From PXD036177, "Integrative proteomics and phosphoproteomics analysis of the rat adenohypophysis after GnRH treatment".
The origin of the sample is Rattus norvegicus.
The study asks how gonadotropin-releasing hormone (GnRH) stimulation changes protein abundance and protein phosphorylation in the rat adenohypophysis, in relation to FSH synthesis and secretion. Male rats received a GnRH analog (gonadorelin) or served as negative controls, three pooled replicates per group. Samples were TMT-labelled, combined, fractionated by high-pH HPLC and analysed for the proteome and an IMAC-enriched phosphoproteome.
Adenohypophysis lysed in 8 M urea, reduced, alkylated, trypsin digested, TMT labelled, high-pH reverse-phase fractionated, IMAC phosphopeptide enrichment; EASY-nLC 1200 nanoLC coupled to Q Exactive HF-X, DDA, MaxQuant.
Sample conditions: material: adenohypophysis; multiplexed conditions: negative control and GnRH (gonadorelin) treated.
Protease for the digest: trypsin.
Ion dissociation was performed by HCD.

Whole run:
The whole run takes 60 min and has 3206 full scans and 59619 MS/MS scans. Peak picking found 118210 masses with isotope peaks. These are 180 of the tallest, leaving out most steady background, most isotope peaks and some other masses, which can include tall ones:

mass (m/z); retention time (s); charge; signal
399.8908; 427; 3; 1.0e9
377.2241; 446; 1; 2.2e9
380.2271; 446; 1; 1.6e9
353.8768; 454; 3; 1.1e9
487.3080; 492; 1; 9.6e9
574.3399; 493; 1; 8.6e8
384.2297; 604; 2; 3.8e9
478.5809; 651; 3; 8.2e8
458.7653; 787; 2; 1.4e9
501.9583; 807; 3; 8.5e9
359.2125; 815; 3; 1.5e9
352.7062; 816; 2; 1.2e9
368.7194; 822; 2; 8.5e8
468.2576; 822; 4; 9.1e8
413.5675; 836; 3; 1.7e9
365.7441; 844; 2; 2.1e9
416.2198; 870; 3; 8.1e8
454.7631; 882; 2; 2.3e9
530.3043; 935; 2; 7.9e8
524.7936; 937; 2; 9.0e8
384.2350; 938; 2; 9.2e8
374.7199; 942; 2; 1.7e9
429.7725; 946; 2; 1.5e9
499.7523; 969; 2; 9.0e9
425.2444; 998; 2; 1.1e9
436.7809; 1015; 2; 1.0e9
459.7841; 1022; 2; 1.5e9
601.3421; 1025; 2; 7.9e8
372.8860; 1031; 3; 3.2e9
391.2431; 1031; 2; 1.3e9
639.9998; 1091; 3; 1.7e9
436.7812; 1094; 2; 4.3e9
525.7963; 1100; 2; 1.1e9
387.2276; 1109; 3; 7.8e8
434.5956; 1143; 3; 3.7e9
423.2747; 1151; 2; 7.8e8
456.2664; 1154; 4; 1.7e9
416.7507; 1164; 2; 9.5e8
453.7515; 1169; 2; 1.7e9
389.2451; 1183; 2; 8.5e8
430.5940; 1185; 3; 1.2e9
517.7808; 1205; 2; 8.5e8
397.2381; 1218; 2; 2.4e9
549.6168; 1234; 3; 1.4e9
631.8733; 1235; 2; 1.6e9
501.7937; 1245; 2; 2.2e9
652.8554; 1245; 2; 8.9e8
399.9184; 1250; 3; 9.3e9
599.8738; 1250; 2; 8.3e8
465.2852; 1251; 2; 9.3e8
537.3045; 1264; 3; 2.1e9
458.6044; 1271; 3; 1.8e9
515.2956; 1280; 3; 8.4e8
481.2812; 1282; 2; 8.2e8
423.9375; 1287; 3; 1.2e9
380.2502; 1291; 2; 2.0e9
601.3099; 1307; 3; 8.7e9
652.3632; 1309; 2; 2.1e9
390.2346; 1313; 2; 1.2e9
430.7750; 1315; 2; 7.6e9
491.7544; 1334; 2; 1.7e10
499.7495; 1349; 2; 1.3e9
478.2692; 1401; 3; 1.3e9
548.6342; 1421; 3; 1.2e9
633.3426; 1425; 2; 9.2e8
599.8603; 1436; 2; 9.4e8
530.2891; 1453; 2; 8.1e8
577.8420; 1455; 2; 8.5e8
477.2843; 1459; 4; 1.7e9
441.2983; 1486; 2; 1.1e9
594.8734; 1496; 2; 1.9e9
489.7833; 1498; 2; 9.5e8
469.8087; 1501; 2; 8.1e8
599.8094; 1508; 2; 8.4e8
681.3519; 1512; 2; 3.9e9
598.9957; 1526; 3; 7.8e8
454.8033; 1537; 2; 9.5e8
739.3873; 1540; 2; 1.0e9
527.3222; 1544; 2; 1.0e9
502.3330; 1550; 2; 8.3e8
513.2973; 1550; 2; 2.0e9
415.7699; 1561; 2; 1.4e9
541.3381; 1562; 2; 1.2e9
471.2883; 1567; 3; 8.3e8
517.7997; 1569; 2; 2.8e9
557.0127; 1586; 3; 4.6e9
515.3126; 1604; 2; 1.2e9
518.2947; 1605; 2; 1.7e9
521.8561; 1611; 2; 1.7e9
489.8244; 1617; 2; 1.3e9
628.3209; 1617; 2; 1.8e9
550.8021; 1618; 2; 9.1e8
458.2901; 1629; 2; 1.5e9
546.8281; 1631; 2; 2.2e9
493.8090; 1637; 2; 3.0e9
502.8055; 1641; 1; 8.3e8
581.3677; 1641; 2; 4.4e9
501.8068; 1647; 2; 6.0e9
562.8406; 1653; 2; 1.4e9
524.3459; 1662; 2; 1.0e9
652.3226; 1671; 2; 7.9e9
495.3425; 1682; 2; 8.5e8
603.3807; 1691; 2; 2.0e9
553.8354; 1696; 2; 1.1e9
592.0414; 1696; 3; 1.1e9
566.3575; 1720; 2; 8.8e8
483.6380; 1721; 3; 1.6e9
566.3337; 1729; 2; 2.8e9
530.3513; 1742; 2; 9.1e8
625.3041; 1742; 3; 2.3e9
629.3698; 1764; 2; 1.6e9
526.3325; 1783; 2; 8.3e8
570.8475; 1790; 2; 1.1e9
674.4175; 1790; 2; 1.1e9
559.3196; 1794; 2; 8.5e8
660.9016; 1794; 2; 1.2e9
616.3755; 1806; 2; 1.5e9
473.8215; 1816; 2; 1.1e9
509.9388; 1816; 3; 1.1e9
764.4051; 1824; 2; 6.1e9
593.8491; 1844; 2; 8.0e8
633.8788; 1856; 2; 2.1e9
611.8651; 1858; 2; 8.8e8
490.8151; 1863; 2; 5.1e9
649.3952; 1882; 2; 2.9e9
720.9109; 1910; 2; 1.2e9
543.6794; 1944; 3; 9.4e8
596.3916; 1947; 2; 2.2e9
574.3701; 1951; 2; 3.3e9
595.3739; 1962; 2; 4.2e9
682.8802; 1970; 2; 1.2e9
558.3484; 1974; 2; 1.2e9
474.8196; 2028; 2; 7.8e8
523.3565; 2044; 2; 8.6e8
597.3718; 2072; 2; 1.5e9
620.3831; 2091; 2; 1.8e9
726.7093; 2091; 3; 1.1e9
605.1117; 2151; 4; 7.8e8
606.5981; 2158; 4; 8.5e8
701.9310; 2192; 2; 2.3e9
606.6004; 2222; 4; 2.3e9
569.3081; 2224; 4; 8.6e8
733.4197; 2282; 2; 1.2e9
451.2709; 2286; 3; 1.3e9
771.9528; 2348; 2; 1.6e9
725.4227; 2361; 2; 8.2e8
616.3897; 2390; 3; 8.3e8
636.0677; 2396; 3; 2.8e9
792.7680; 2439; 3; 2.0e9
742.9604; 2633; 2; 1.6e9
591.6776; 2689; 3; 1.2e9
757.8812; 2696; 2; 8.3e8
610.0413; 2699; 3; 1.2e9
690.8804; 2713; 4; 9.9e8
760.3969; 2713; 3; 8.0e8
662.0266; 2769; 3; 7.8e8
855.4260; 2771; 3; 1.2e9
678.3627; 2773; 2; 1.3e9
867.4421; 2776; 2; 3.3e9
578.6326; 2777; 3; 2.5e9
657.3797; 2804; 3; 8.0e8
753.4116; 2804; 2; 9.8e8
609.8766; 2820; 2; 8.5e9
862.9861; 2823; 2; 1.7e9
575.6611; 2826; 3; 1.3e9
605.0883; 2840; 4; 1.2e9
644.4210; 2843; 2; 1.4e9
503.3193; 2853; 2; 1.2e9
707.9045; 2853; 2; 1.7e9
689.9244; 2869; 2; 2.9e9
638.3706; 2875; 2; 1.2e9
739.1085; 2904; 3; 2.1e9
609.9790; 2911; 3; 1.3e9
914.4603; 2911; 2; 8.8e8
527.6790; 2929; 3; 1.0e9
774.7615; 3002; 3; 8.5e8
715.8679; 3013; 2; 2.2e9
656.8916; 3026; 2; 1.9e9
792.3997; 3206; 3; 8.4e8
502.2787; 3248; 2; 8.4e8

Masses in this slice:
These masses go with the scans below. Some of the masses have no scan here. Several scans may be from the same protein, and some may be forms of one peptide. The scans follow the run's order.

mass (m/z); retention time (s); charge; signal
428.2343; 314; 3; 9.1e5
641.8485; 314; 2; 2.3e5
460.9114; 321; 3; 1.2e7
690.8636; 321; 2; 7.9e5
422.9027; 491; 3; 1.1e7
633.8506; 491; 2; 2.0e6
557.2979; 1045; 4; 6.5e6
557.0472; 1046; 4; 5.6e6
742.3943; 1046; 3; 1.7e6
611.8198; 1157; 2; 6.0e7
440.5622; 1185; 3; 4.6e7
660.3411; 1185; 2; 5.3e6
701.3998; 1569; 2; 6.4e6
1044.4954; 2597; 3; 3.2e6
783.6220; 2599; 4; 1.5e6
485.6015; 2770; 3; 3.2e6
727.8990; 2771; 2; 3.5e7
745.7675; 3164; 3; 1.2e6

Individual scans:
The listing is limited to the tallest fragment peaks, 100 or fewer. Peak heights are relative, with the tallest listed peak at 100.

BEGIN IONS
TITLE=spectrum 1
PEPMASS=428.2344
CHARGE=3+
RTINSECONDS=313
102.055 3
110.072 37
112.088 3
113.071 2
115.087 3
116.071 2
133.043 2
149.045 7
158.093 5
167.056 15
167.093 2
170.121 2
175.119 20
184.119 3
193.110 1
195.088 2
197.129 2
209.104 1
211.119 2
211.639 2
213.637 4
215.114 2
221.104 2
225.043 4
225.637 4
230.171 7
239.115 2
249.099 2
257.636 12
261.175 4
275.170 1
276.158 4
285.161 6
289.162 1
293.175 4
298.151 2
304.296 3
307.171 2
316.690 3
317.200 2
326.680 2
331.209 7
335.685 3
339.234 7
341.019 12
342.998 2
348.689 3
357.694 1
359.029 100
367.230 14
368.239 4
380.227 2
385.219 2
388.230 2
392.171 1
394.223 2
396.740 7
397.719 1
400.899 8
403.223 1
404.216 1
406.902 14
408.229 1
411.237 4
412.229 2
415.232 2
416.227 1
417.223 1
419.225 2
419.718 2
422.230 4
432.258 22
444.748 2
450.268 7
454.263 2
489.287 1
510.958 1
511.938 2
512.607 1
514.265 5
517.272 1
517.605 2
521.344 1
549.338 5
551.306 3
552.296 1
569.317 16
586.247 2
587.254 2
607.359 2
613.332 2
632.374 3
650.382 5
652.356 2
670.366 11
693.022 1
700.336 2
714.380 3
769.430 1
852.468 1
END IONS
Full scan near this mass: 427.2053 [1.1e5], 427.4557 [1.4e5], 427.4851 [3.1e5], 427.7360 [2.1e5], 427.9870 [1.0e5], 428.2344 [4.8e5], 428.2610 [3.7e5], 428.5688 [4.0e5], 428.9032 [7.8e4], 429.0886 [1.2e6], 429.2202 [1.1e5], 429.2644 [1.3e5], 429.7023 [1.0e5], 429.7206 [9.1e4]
Fragment matches: {"y1+": 175.12, "y3+": 331.21, "y4+": 432.26, "y5+": 569.32, "y5++": 285.16, "y6+": 670.37, "y6++": 335.69, "y7+": 769.43, "y7++": 385.22, "b1+": 367.23, "b1++": 184.12, "b2+": 514.27, "b2++": 257.64, "b3+": 613.33, "b3++": 307.17, "b4+": 714.38, "b4++": 357.69, "y1-NH3+": 158.09, "y4-NH3+": 415.23, "y5-H2O+": 551.31, "y5-NH3+": 552.30, "y5-H2O++": 276.16, "y6-H2O+": 652.36, "y6-H2O++": 326.68, "y8-CH4SO+": 852.47, "b2-CH4SO+": 450.27, "b3-CH4SO+": 549.34, "b4-CH4SO+": 650.38, "b4-H2O++": 348.69, "b5-H2O++": 417.22, "a1+": 339.23, "parent-CH4SO+++": 406.90, "parent-H2O+++": 422.23, "Imm-H": 110.07, "Imm-R-NH3": 112.09, "intact tag": 230.17}
ID: (tmt)-HM(ox)VTHTGVR, almost certain
Protein: Zinc finger and BTB domain containing 20 (Zbtb20, D4A1U1)

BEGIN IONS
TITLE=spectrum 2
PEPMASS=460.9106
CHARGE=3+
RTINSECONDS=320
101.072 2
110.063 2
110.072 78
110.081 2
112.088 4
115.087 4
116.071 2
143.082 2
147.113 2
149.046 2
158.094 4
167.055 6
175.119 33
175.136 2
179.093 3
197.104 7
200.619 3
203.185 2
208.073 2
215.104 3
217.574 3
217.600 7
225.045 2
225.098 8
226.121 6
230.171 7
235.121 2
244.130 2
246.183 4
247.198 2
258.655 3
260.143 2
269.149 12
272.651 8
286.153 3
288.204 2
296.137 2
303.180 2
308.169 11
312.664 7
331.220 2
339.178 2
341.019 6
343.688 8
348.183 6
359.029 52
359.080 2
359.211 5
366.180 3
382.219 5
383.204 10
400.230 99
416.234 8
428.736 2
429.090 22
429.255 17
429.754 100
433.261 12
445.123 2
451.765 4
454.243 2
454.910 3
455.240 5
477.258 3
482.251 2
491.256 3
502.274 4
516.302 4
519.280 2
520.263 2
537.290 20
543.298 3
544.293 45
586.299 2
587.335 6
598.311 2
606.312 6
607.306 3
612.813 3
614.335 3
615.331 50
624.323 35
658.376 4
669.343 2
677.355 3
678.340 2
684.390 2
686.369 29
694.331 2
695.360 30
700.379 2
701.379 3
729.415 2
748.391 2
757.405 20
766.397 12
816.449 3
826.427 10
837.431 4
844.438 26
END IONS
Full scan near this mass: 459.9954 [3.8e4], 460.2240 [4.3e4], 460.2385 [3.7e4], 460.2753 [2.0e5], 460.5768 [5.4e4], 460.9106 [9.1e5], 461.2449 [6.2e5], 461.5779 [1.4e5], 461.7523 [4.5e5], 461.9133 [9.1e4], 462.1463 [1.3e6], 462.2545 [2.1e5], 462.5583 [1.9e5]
Fragment matches: {"y1+": 175.12, "y2+": 303.18, "y3+": 400.23, "y3++": 200.62, "y4+": 537.29, "y4++": 269.15, "y5+": 624.32, "y5++": 312.66, "y6+": 695.36, "y6++": 348.18, "y7+": 766.40, "y8+": 837.43, "b1+": 359.21, "b2+": 416.23, "b3+": 544.29, "b4+": 615.33, "b5+": 686.37, "b6+": 757.41, "b7+": 844.44, "b8++": 491.26, "y1-NH3+": 158.09, "y2-NH3+": 286.15, "y3-H2O+": 382.22, "y3-NH3+": 383.20, "y4-H2O+": 519.28, "y4-NH3+": 520.26, "y5-H2O+": 606.31, "y6-H2O+": 677.36, "y6-H2O++": 339.18, "y7-H2O+": 748.39, "b4-NH3+": 598.31, "b5-NH3+": 669.34, "b7-H2O+": 826.43, "b8-H2O++": 482.25, "a1+": 331.22, "a3+": 516.30, "a4+": 587.34, "a5+": 658.38, "a6+": 729.42, "parent-H2O+++": 454.91, "parent-NH3+++": 455.24, "internal AA-CO": 115.09, "internal AA": 143.08, "internal SH-CO": 197.10, "internal SH": 225.10, "internal PQ": 226.12, "internal HP": 235.12, "internal ASH": 296.14, "Imm-Q": 101.07, "Imm-H": 110.07, "Imm-R-NH3": 112.09, "intact tag": 230.17}
ID: (tmt)-EGQAAASHPQR, almost certain
Protein: Endoplasmic reticulum metallopeptidase 1 (Ermp1, Q6UPR8)

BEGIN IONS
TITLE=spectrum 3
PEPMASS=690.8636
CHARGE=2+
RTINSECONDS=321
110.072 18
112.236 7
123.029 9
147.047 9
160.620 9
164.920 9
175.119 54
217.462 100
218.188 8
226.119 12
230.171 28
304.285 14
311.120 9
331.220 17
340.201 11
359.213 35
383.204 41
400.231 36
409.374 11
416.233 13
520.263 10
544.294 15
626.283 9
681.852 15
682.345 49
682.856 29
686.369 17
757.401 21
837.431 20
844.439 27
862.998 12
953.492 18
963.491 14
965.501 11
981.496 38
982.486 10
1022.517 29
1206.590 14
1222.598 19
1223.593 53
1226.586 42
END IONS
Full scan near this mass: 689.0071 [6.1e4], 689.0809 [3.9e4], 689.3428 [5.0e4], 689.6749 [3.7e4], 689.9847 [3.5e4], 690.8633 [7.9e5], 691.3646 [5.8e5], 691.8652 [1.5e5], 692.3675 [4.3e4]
Same neutral mass as scan 2, at another charge and at about the same time. Recurring here: that scan's b2+, b3+, b5+, b6+, b7+, y1+, y3+ and y8+.
Fragment matches: {"y1+": 175.12, "y3+": 400.23, "y8+": 837.43, "y9+": 965.50, "y10+": 1022.52, "b1+": 359.21, "b2+": 416.23, "b3+": 544.29, "b5+": 686.37, "b6+": 757.40, "b7+": 844.44, "b8+": 981.50, "b10+": 1206.59, "y3-NH3+": 383.20, "y4-NH3+": 520.26, "b8-H2O+": 963.49, "a1+": 331.22, "parent-H2O++": 681.85, "parent-NH3++": 682.35, "internal PQ": 226.12, "Imm-H": 110.07, "intact tag": 230.17}
ID: (tmt)-EGQAAASHPQR, almost certain
Protein: Endoplasmic reticulum metallopeptidase 1 (Ermp1, Q6UPR8)

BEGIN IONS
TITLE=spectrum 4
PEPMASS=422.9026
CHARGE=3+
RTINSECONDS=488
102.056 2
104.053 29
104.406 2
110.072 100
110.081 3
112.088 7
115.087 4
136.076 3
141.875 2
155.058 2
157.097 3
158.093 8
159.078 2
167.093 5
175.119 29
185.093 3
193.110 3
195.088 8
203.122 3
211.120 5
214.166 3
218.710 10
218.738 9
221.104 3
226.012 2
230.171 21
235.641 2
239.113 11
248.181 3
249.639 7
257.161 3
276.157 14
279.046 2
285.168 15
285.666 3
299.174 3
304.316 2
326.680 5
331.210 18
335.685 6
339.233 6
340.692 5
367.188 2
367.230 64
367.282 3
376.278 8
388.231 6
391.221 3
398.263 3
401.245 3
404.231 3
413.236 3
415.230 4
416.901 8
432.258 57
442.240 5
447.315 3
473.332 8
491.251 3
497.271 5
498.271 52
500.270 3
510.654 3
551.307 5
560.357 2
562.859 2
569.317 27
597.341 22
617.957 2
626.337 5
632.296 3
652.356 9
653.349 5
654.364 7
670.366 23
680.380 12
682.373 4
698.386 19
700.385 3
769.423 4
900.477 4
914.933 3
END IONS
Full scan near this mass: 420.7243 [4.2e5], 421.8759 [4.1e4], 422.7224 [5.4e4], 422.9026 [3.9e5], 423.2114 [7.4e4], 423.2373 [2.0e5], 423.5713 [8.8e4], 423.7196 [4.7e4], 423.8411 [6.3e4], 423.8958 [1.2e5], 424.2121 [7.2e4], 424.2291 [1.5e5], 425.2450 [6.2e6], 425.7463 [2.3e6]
Against scan 1, the neutral mass is about 16.00 Da lighter. Shared peaks include scan 1's b1+, y1+, y3+, y4+, y5+, y6+ and y6++. Shifted by that mass, divided by the ion's charge: that scan's b2+ to 498.27, b2++ to 249.64, b3+ to 597.34, b3++ to 299.17, b4+ to 698.39.
Fragment matches: {"y1+": 175.12, "y3+": 331.21, "y4+": 432.26, "y5+": 569.32, "y6+": 670.37, "y6++": 335.69, "y8+": 900.48, "b1+": 367.23, "b2+": 498.27, "b2++": 249.64, "b3+": 597.34, "b3++": 299.17, "b4+": 698.39, "y1-NH3+": 158.09, "y2-NH3+": 257.16, "y4-NH3+": 415.23, "y5-H2O+": 551.31, "y5-H2O++": 276.16, "y6-H2O+": 652.36, "y6-H2O++": 326.68, "b4-H2O+": 680.38, "b4-H2O++": 340.69, "a1+": 339.23, "parent-H2O+++": 416.90, "internal GV": 157.10, "internal TG": 159.08, "internal TH-CO": 211.12, "internal TH-H2O": 221.10, "internal TH": 239.11, "Imm-M": 104.05, "Imm-H": 110.07, "Imm-R-NH3": 112.09, "intact tag": 230.17}
ID: (tmt)-HMVTHTGVR, almost certain
Protein: Zinc finger and BTB domain containing 20 (Zbtb20, D4A1U1)

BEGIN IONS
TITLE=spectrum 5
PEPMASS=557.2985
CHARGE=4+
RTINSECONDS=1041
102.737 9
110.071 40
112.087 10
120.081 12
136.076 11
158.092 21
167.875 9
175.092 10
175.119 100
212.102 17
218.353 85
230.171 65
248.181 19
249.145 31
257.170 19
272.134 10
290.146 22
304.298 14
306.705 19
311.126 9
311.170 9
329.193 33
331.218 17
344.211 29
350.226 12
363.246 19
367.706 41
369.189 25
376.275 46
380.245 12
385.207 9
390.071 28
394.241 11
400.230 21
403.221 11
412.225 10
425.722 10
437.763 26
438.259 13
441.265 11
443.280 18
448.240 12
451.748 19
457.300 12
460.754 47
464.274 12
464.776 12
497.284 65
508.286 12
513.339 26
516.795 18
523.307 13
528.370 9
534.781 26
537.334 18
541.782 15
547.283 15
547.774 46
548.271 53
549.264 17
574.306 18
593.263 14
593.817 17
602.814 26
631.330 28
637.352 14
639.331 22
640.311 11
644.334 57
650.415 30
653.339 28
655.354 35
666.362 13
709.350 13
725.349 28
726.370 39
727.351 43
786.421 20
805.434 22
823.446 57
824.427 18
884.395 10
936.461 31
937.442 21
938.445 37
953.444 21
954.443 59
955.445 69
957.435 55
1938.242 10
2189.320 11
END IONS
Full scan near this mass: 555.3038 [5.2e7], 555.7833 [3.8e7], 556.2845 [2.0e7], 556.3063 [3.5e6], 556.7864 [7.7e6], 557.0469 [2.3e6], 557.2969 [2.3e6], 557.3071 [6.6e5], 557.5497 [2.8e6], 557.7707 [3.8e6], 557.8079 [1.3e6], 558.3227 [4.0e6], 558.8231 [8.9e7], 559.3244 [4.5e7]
Fragment matches: {"y1+": 175.12, "y4+": 400.23, "y5+": 497.28, "y5++": 249.15, "y7+": 655.35, "y9+": 823.45, "y9++": 412.23, "y10++": 460.75, "b3+": 537.33, "b4+": 650.42, "b5++": 394.24, "b6++": 437.76, "b8++": 516.80, "b9++": 574.31, "b10++": 602.81, "b11++": 653.34, "y1-NH3+": 158.09, "y7-H2O+": 637.35, "y9-H2O+": 805.43, "y9-H2O++": 403.22, "y10-H2O++": 451.75, "b7-H2O++": 464.27, "b10-H2O++": 593.82, "b11-H2O++": 644.33, "Imm-H": 110.07, "Imm-R-NH3": 112.09, "intact tag": 230.17, "b7-H2O++ isotope": 464.78}
ID: (tmt)-HVALHSASN(deam)GTPPAGTPPGAR selected as M+1, highly likely
Protein: Zinc finger and BTB domain containing 20 (Zbtb20, D4A1U1)

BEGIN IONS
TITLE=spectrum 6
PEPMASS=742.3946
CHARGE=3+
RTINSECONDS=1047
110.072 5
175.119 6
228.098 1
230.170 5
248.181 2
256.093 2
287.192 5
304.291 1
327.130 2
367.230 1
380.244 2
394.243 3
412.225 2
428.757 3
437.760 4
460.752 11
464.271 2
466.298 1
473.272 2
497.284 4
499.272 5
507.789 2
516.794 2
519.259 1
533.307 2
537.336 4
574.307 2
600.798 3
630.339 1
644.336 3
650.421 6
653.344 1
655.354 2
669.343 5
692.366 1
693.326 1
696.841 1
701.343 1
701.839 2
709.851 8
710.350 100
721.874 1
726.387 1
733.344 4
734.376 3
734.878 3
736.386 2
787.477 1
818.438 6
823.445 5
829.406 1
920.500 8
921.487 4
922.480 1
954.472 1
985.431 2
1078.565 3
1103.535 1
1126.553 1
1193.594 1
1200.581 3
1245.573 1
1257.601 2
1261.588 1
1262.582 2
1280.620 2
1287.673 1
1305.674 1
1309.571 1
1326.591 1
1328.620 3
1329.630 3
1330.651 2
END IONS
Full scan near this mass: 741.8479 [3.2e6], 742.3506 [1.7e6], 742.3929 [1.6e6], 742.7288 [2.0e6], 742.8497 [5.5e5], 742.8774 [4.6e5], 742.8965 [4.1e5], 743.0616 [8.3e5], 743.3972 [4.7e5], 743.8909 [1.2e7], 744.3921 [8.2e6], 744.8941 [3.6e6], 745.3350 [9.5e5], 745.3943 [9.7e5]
Fragment matches: {"y1+": 175.12, "y5+": 497.28, "y7+": 655.35, "y8+": 726.39, "y9+": 823.45, "y9++": 412.23, "y10+": 920.50, "y10++": 460.75, "y12+": 1078.57, "y13+": 1193.59, "y14+": 1280.62, "b1+": 367.23, "b2+": 466.30, "b3+": 537.34, "b4+": 650.42, "b5+": 787.48, "b5++": 394.24, "b6++": 437.76, "b8++": 516.79, "b9++": 574.31, "b11+": 1305.67, "b11++": 653.34, "b6-H2O++": 428.76, "b7-H2O++": 464.27, "b8-H2O++": 507.79, "b11-H2O+": 1287.67, "b11-H2O++": 644.34, "parent-H2O+++": 736.39, "Imm-H": 110.07, "intact tag": 230.17}
ID: (tmt)-HVALHSASN(deam)GTPPAGTPPGAR, almost certain
Protein: Zinc finger and BTB domain containing 20 (Zbtb20, D4A1U1)

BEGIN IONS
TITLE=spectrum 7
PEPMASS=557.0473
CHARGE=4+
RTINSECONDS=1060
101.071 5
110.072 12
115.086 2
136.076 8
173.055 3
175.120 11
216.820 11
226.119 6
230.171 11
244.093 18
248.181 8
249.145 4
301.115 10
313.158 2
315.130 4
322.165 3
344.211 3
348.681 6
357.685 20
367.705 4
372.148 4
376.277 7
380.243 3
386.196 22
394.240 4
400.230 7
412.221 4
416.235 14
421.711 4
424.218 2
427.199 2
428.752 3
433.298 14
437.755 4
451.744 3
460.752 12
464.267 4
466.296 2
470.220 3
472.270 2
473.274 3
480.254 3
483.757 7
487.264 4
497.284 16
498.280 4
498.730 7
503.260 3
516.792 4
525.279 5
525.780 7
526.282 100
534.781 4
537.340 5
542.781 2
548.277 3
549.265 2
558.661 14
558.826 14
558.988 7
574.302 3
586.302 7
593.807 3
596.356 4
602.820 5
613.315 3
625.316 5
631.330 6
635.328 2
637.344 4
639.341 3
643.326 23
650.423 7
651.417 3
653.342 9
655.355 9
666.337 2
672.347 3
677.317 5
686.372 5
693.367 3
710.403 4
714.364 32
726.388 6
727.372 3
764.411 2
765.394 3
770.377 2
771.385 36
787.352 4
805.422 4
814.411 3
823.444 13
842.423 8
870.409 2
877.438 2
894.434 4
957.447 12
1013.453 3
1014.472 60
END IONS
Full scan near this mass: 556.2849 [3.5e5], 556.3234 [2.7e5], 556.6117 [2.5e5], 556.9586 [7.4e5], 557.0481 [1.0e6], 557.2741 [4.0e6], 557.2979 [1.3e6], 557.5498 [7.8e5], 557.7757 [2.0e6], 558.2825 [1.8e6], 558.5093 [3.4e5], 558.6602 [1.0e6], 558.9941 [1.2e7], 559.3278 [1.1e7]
Same neutral mass as scan 6, in a different charge state and at about the same time. The peaks in common include scan 6's b11++, y1+, y5+, y7+, y8+, y9+, y9++ and y10++.
Fragment matches: {"y1+": 175.12, "y4+": 400.23, "y5+": 497.28, "y5++": 249.15, "y7+": 655.36, "y8+": 726.39, "y9+": 823.44, "y9++": 412.22, "y10++": 460.75, "b2+": 466.30, "b3+": 537.34, "b4+": 650.42, "b5++": 394.24, "b6++": 437.76, "b7++": 473.27, "b8++": 516.79, "b9++": 574.30, "b10++": 602.82, "b11++": 653.34, "b15++": 814.41, "y5-NH3+": 480.25, "y7-H2O+": 637.34, "y9-H2O+": 805.42, "y10-H2O++": 451.74, "b6-H2O++": 428.75, "b7-H2O++": 464.27, "b10-H2O++": 593.81, "b12-NH3++": 693.37, "internal PAG": 226.12, "internal PPAGT": 424.22, "Imm-H": 110.07, "intact tag": 230.17}
ID: (tmt)-HVALHSASN(deam)GTPPAGTPPGAR, almost certain
Protein: Zinc finger and BTB domain containing 20 (Zbtb20, D4A1U1)

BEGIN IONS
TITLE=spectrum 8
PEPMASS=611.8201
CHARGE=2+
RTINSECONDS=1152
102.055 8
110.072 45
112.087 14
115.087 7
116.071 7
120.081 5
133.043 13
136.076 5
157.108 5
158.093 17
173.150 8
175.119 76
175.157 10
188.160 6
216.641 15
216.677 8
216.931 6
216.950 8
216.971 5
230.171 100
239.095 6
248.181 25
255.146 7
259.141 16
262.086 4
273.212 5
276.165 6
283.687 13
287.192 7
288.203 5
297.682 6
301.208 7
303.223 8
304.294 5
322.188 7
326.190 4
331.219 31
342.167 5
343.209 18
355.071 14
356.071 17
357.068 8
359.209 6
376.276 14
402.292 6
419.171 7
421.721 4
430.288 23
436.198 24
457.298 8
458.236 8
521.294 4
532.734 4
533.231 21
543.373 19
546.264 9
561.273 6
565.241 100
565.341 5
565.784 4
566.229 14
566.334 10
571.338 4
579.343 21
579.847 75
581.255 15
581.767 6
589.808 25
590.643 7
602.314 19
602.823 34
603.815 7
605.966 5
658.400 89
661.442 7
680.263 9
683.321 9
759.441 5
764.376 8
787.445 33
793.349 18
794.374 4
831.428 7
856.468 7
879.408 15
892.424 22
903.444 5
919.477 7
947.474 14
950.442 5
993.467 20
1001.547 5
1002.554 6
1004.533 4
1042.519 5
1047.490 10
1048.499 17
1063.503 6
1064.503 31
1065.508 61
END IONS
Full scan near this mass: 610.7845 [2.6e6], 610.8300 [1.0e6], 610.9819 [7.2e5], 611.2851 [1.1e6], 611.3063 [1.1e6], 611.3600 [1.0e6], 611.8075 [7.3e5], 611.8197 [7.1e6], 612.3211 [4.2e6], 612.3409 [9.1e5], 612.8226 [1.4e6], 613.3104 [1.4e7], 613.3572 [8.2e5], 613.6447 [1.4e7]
Fragment matches: {"y1+": 175.12, "y2+": 276.17, "y3+": 436.20, "y4+": 565.24, "y5+": 680.26, "y6+": 793.35, "y7+": 892.42, "b1+": 331.22, "b2+": 430.29, "b3+": 543.37, "b4+": 658.40, "b5+": 787.45, "b6+": 947.47, "y1-H2O+": 157.11, "y1-NH3+": 158.09, "y2-NH3+": 259.14, "y3-NH3+": 419.17, "a1+": 303.22, "a2+": 402.29, "a5+": 759.44, "a6+": 919.48, "Imm-E": 102.06, "Imm-R-NH3": 112.09, "Imm-C(cam)": 133.04, "intact tag": 230.17}
ID: (tmt)-TVIDEC(cam)TR, almost certain
Protein: Zinc finger and BTB domain containing 20 (Zbtb20, D4A1U1)

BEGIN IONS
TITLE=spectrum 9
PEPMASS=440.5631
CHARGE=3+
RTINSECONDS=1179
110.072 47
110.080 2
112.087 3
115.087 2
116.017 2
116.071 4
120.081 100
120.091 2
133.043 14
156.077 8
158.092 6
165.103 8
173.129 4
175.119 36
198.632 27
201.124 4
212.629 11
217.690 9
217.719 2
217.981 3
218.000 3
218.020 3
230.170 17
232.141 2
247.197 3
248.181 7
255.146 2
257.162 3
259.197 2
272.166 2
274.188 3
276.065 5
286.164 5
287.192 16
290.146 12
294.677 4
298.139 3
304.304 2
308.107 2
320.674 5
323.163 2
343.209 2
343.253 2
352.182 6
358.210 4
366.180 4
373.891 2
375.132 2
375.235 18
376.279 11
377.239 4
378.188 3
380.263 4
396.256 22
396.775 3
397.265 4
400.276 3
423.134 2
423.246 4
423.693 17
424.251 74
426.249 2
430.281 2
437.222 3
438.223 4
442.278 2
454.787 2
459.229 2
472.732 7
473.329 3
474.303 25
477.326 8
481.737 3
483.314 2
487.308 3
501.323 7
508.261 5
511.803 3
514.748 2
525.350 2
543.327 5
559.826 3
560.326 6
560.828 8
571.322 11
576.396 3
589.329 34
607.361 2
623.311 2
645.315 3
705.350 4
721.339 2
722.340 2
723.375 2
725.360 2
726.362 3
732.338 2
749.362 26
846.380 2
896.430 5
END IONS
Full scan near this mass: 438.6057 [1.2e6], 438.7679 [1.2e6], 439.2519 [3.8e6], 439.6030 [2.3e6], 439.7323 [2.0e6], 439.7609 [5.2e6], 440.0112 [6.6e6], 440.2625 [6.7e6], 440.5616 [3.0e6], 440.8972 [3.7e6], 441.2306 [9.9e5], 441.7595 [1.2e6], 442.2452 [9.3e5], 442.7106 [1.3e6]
Fragment matches: {"y1+": 175.12, "y2+": 274.19, "y3+": 375.24, "y4+": 474.30, "y5+": 589.33, "y6+": 749.36, "y7+": 896.43, "b1+": 287.19, "b2+": 424.25, "b2++": 212.63, "b3+": 571.32, "b3++": 286.16, "b4++": 366.18, "b5+": 846.38, "b5++": 423.69, "y1-NH3+": 158.09, "y2-NH3+": 257.16, "y3-NH3+": 358.21, "y6-NH3+": 732.34, "b7-H2O++": 514.75, "a1+": 259.20, "a2+": 396.26, "a3+": 543.33, "internal VT-CO": 173.13, "internal VT": 201.12, "internal C(cam)D": 276.07, "internal FC(cam)": 308.11, "internal C(cam)DV": 375.13, "internal FC(cam)D": 423.13, "Imm-H": 110.07, "Imm-R-NH3": 112.09, "Imm-F": 120.08, "Imm-C(cam)": 133.04, "intact tag": 230.17}
ID: (tmt)-GHFC(cam)DVTVR, almost certain
Protein: Zinc finger and BTB domain containing 20 (Zbtb20, D4A1U1)

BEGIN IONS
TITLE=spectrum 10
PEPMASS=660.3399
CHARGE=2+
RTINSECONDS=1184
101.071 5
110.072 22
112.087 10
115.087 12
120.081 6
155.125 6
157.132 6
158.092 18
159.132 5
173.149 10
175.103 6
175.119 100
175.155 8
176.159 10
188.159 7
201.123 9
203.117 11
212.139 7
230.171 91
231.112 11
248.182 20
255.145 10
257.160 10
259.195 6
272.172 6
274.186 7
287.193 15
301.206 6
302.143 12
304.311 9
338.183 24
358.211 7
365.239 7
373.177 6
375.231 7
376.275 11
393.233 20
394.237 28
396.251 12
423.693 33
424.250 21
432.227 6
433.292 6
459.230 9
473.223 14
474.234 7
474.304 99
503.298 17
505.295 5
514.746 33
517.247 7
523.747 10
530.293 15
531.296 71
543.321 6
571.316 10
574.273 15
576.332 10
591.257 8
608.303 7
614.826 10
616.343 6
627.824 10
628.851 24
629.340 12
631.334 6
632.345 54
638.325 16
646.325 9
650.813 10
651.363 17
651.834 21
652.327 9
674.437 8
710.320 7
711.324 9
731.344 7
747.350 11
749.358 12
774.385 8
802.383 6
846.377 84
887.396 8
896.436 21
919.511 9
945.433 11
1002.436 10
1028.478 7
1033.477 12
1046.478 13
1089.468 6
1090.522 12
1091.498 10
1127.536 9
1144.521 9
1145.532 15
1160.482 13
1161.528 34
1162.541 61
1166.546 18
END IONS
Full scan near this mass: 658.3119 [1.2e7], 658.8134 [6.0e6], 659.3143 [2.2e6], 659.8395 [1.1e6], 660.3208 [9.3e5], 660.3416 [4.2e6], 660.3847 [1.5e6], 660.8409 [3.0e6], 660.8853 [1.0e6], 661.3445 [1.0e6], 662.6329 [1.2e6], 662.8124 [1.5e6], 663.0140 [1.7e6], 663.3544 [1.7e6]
The same neutral mass as scan 9, in a different charge state and at about the same time. The peaks in common include scan 9's b5+, b5++, y1+, y2+, y3+, y4+, y6+ and y7+.
Fragment matches: {"y1+": 175.12, "y2+": 274.19, "y3+": 375.23, "y4+": 474.30, "y6+": 749.36, "y7+": 896.44, "y8+": 1033.48, "y8++": 517.25, "b1+": 287.19, "b2+": 424.25, "b3+": 571.32, "b4+": 731.34, "b5+": 846.38, "b5++": 423.69, "b6+": 945.43, "b6++": 473.22, "b7+": 1046.48, "b7++": 523.75, "y1-NH3+": 158.09, "y2-NH3+": 257.16, "y3-NH3+": 358.21, "b7-H2O+": 1028.48, "b7-H2O++": 514.75, "b8-H2O+": 1127.54, "a1+": 259.20, "a2+": 396.25, "a3+": 543.32, "parent-NH3++": 651.83, "Imm-H": 110.07, "Imm-R-NH3": 112.09, "Imm-F": 120.08, "intact tag": 230.17}
ID: (tmt)-GHFC(cam)DVTVR, almost certain
Protein: Zinc finger and BTB domain containing 20 (Zbtb20, D4A1U1)

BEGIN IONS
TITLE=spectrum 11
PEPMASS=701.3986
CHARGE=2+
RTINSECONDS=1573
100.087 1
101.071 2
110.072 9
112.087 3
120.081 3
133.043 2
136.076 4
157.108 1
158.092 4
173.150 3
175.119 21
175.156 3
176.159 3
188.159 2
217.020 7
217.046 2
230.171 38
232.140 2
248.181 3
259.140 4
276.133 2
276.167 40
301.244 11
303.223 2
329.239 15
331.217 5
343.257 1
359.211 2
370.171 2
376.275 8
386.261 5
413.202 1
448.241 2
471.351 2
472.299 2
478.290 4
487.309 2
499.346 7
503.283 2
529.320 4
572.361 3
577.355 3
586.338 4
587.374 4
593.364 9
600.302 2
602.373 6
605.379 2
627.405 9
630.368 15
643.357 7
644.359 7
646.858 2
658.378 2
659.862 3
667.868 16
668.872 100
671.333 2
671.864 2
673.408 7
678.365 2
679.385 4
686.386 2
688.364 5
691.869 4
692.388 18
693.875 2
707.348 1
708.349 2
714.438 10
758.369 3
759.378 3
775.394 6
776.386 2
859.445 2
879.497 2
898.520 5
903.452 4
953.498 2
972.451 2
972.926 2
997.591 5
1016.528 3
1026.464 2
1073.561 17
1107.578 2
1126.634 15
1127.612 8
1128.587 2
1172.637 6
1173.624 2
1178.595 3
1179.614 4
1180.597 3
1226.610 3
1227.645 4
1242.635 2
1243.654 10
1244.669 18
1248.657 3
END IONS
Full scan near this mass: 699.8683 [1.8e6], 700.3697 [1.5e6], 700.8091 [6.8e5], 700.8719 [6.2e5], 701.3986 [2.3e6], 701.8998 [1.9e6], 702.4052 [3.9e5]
Fragment matches: {"y1+": 175.12, "y2+": 276.17, "y6+": 688.36, "y7+": 775.39, "y8+": 903.45, "y10+": 1073.56, "b1+": 329.24, "b2+": 386.26, "b3+": 499.35, "b4+": 627.41, "b5+": 714.44, "b7+": 898.52, "b8+": 997.59, "b9+": 1126.63, "y1-H2O+": 157.11, "y1-NH3+": 158.09, "y2-NH3+": 259.14, "y6-NH3+": 671.33, "y7-NH3+": 758.37, "a1+": 301.24, "a3+": 471.35, "parent-H2O++": 692.39, "internal PSVE": 413.20, "Imm-Q": 101.07, "Imm-R-NH3": 112.09, "intact tag": 230.17}
ID: (tmt)-VGLQSPSVETR, almost certain
Protein: Cullin-9 (Cul9, A0A0G2K652)

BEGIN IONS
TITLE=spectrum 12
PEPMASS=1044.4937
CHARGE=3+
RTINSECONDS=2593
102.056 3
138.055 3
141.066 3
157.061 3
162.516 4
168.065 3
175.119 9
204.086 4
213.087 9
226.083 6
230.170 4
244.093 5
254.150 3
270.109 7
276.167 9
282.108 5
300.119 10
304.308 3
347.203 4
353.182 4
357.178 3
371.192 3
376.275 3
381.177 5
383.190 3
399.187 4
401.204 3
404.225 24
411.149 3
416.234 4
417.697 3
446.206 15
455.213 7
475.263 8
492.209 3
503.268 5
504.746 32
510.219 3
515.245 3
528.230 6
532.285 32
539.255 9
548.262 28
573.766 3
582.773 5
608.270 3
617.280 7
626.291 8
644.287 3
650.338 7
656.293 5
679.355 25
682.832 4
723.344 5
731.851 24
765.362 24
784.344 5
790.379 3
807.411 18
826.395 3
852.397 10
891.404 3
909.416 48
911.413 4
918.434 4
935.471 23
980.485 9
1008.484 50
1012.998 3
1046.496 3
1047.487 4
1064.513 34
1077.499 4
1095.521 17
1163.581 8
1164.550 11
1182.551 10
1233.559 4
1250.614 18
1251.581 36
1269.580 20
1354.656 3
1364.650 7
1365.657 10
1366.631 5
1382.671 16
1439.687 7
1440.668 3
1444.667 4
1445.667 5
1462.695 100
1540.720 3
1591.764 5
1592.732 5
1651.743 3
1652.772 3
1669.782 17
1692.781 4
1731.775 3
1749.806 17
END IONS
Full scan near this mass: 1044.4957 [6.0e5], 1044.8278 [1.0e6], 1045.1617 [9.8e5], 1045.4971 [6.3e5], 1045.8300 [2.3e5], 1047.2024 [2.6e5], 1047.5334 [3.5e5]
Fragment matches: {"y1+": 175.12, "y2+": 276.17, "y3+": 347.20, "y4+": 404.23, "y5+": 475.26, "y6+": 532.29, "y7+": 679.36, "y8+": 807.41, "y9+": 935.47, "y10+": 1064.51, "y11+": 1163.58, "y12+": 1250.61, "y14+": 1462.70, "y14++": 731.85, "y16+": 1692.78, "y17+": 1749.81, "b2+": 416.23, "b3+": 503.27, "b4+": 650.34, "b5+": 765.36, "b6+": 852.40, "b7+": 909.42, "b8+": 1008.48, "b9+": 1095.52, "b10+": 1182.55, "b11+": 1269.58, "b12+": 1382.67, "b13+": 1439.69, "b15+": 1669.78, "y8-NH3+": 790.38, "y10-H2O+": 1046.50, "y10-NH3+": 1047.49, "y14-NH3+": 1445.67, "y14-NH3++": 723.34, "b7-H2O+": 891.40, "b9-H2O+": 1077.50, "b11-H2O+": 1251.58, "b12-H2O+": 1364.65, "a8+": 980.49, "internal PD": 213.09, "internal PDS-H2O": 282.11, "internal PDS": 300.12, "internal VEQ": 357.18, "internal PDSV": 399.19, "internal IGTE": 401.20, "internal PDSVE": 528.23, "internal PDSVEQ": 656.29, "Imm-E": 102.06, "intact tag": 230.17, "b12-H2O+ isotope": 1365.66}
ID: (tmt)-GESFDSGVSSSIGTEPDSVEQQFGAGATR, almost certain
Protein: Zinc finger and BTB domain containing 20 (Zbtb20, D4A1U1)

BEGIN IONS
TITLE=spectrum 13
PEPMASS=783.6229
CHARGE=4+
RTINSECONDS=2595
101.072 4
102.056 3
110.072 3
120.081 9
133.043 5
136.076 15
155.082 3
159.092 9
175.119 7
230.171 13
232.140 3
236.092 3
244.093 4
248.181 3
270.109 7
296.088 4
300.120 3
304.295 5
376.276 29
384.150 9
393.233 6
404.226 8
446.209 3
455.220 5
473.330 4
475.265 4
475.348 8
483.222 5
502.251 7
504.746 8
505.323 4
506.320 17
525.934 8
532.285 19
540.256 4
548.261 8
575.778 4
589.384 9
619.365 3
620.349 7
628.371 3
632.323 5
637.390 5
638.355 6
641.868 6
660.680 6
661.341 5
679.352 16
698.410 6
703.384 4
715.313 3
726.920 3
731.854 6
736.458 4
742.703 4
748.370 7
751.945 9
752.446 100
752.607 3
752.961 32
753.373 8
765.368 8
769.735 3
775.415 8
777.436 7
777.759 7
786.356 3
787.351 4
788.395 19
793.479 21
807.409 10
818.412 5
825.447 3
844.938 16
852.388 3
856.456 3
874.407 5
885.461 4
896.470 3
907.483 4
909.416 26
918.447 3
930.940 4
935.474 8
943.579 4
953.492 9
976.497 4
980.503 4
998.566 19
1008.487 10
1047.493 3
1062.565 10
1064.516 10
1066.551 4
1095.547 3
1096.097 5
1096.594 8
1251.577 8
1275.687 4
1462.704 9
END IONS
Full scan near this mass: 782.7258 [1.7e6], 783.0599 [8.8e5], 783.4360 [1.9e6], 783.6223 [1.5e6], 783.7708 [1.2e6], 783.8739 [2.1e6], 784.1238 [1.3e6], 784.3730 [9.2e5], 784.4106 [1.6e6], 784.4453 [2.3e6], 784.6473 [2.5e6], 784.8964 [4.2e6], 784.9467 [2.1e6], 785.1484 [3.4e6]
Same neutral mass as scan 12, in a different charge state and at about the same time. Recurring here: scan 12's y5+, y6+, y7+, y8+, y9+, y10+, y14+ and y14++.
Fragment matches: {"y1+": 175.12, "y4+": 404.23, "y5+": 475.27, "y6+": 532.29, "y7+": 679.35, "y8+": 807.41, "y9+": 935.47, "y10+": 1064.52, "y14+": 1462.70, "y14++": 731.85, "b5+": 765.37, "b6+": 852.39, "b7+": 909.42, "b8+": 1008.49, "y7-H2O+": 661.34, "y9-NH3+": 918.45, "y10-NH3+": 1047.49, "b4-H2O+": 632.32, "b11-H2O+": 1251.58, "internal PDS": 300.12, "Imm-Q": 101.07, "Imm-E": 102.06, "Imm-F": 120.08, "intact tag": 230.17}
ID: (tmt)-GESFDSGVSSSIGTEPDSVEQQFGAGATR, highly likely
Protein: Zinc finger and BTB domain containing 20 (Zbtb20, D4A1U1)

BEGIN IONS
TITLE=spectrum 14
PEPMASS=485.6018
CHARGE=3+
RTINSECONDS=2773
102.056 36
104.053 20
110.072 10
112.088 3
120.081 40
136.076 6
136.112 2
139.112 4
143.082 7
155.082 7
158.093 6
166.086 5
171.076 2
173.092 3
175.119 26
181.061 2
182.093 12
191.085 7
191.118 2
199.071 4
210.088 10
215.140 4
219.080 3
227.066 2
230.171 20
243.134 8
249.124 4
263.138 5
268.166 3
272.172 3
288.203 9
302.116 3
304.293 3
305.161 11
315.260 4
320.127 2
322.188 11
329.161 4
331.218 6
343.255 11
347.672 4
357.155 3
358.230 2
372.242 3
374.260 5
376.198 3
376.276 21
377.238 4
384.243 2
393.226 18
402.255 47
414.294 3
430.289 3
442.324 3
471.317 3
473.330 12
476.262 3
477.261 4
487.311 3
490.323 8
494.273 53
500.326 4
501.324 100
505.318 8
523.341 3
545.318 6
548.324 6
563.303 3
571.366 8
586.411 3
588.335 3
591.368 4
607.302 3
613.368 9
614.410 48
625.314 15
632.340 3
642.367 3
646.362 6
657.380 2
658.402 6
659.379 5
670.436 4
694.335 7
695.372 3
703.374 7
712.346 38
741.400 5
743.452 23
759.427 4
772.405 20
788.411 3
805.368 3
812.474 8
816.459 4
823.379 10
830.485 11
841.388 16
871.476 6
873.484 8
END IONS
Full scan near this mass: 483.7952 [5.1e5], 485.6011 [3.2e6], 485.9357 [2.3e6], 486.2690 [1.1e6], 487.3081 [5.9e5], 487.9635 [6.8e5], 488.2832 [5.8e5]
Fragment matches: {"y1+": 175.12, "y2+": 322.19, "y3+": 393.23, "y4+": 494.27, "y5+": 625.31, "y6+": 712.35, "y7+": 841.39, "b1+": 331.22, "b2+": 402.26, "b3+": 501.32, "b4+": 614.41, "b5+": 743.45, "b6+": 830.49, "y1-NH3+": 158.09, "y2-NH3+": 305.16, "y3-NH3+": 376.20, "y4-H2O+": 476.26, "y5-H2O+": 607.30, "y6-H2O+": 694.34, "y6-H2O++": 347.67, "y7-H2O+": 823.38, "b2-H2O+": 384.24, "b6-H2O+": 812.47, "a2+": 374.26, "a3+": 473.33, "a4+": 586.41, "internal TA-H2O": 155.08, "internal TA": 173.09, "internal SM-CO": 191.09, "internal LE-CO": 215.14, "internal SM": 219.08, "internal LE": 243.13, "internal SMT-H2O": 302.12, "internal SMT": 320.13, "Imm-E": 102.06, "Imm-M": 104.05, "Imm-R-NH3": 112.09, "Imm-F": 120.08, "intact tag": 230.17}
ID: (tmt)-TAVLESMTAFR, almost certain
Protein: Delta-aminolevulinic acid dehydratase (Alad, P06214)

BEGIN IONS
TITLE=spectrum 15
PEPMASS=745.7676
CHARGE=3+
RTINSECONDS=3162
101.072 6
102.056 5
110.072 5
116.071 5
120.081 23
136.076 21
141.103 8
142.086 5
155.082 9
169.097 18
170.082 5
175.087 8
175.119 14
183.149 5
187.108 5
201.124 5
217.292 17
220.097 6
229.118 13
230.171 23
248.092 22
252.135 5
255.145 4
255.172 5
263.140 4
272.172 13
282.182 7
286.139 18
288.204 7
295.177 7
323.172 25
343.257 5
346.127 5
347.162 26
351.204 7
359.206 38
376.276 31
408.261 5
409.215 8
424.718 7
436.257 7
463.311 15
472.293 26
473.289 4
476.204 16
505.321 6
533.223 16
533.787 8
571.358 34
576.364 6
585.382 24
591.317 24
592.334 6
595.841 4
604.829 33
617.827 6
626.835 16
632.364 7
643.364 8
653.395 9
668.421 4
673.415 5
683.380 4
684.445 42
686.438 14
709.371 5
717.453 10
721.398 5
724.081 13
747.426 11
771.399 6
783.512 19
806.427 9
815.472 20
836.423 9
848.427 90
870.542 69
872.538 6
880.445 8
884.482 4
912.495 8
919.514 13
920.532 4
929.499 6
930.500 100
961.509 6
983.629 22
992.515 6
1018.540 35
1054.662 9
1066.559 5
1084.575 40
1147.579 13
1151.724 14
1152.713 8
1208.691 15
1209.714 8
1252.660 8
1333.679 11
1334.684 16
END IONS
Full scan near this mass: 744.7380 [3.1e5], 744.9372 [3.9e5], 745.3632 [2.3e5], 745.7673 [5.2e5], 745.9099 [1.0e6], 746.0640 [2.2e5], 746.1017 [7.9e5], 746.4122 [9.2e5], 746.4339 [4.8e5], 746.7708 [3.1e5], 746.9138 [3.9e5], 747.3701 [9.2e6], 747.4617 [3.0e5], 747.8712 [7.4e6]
Fragment matches: {"y1+": 175.12, "y2+": 272.17, "y3+": 359.21, "y5+": 571.36, "y6+": 684.45, "y7+": 783.51, "y8+": 870.54, "y9+": 983.63, "y10+": 1054.66, "y11+": 1151.72, "y11++": 576.36, "y13++": 653.40, "b2+": 472.29, "b3+": 585.38, "b4+": 686.44, "b5+": 815.47, "b6+": 930.50, "b8+": 1084.58, "b10+": 1252.66, "y2-NH3+": 255.15, "b4-H2O+": 668.42, "b6-H2O+": 912.50, "b8-H2O+": 1066.56, "internal PGP": 252.14, "internal PAI": 282.18, "internal PGPA": 323.17, "internal TED": 346.13, "internal PGPAI": 436.26, "Imm-E": 102.06, "intact tag": 230.17}
ID: (tmt)-ELLTEDPGPAISVLVLSPR, almost certain
Protein: Cullin-9 (Cul9, A0A0G2K652)

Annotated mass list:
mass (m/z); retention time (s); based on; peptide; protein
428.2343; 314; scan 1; (tmt)-HM(ox)VTHTGVR; Zbtb20
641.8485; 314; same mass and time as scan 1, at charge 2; (tmt)-HM(ox)VTHTGVR; Zbtb20
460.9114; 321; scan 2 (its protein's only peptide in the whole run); (tmt)-EGQAAASHPQR; Ermp1 (rests on one peptide)
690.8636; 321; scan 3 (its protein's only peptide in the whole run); (tmt)-EGQAAASHPQR; Ermp1 (rests on one peptide)
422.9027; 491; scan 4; (tmt)-HMVTHTGVR; Zbtb20
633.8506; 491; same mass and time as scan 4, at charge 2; (tmt)-HMVTHTGVR; Zbtb20
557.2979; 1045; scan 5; (tmt)-HVALHSASN(deam)GTPPAGTPPGAR selected as M+1; Zbtb20
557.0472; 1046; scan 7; (tmt)-HVALHSASN(deam)GTPPAGTPPGAR; Zbtb20
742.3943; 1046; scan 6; (tmt)-HVALHSASN(deam)GTPPAGTPPGAR; Zbtb20
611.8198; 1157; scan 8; (tmt)-TVIDEC(cam)TR; Zbtb20
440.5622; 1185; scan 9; (tmt)-GHFC(cam)DVTVR; Zbtb20
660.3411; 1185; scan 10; (tmt)-GHFC(cam)DVTVR; Zbtb20
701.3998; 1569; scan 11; (tmt)-VGLQSPSVETR; Cul9
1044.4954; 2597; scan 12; (tmt)-GESFDSGVSSSIGTEPDSVEQQFGAGATR; Zbtb20
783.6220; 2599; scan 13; (tmt)-GESFDSGVSSSIGTEPDSVEQQFGAGATR; Zbtb20
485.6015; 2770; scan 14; (tmt)-TAVLESMTAFR; Alad
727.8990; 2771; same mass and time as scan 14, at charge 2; (tmt)-TAVLESMTAFR; Alad
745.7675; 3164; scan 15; (tmt)-ELLTEDPGPAISVLVLSPR; Cul9

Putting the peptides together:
- Scans 1, 4, 5, 6, 7, 8, 9, 10, 12 and 13: 5 peptides of Zinc finger and BTB domain containing 20 (Zbtb20, D4A1U1). These scans cover residues 120-128, 203-210, 391-419, 643-651 and 699-719 of its 760 residues.
- Scans 11 and 15: 2 peptides of Cullin-9 (Cul9, A0A0G2K652). These scans cover residues 1677-1695 and 2453-2463 of its 2541 residues.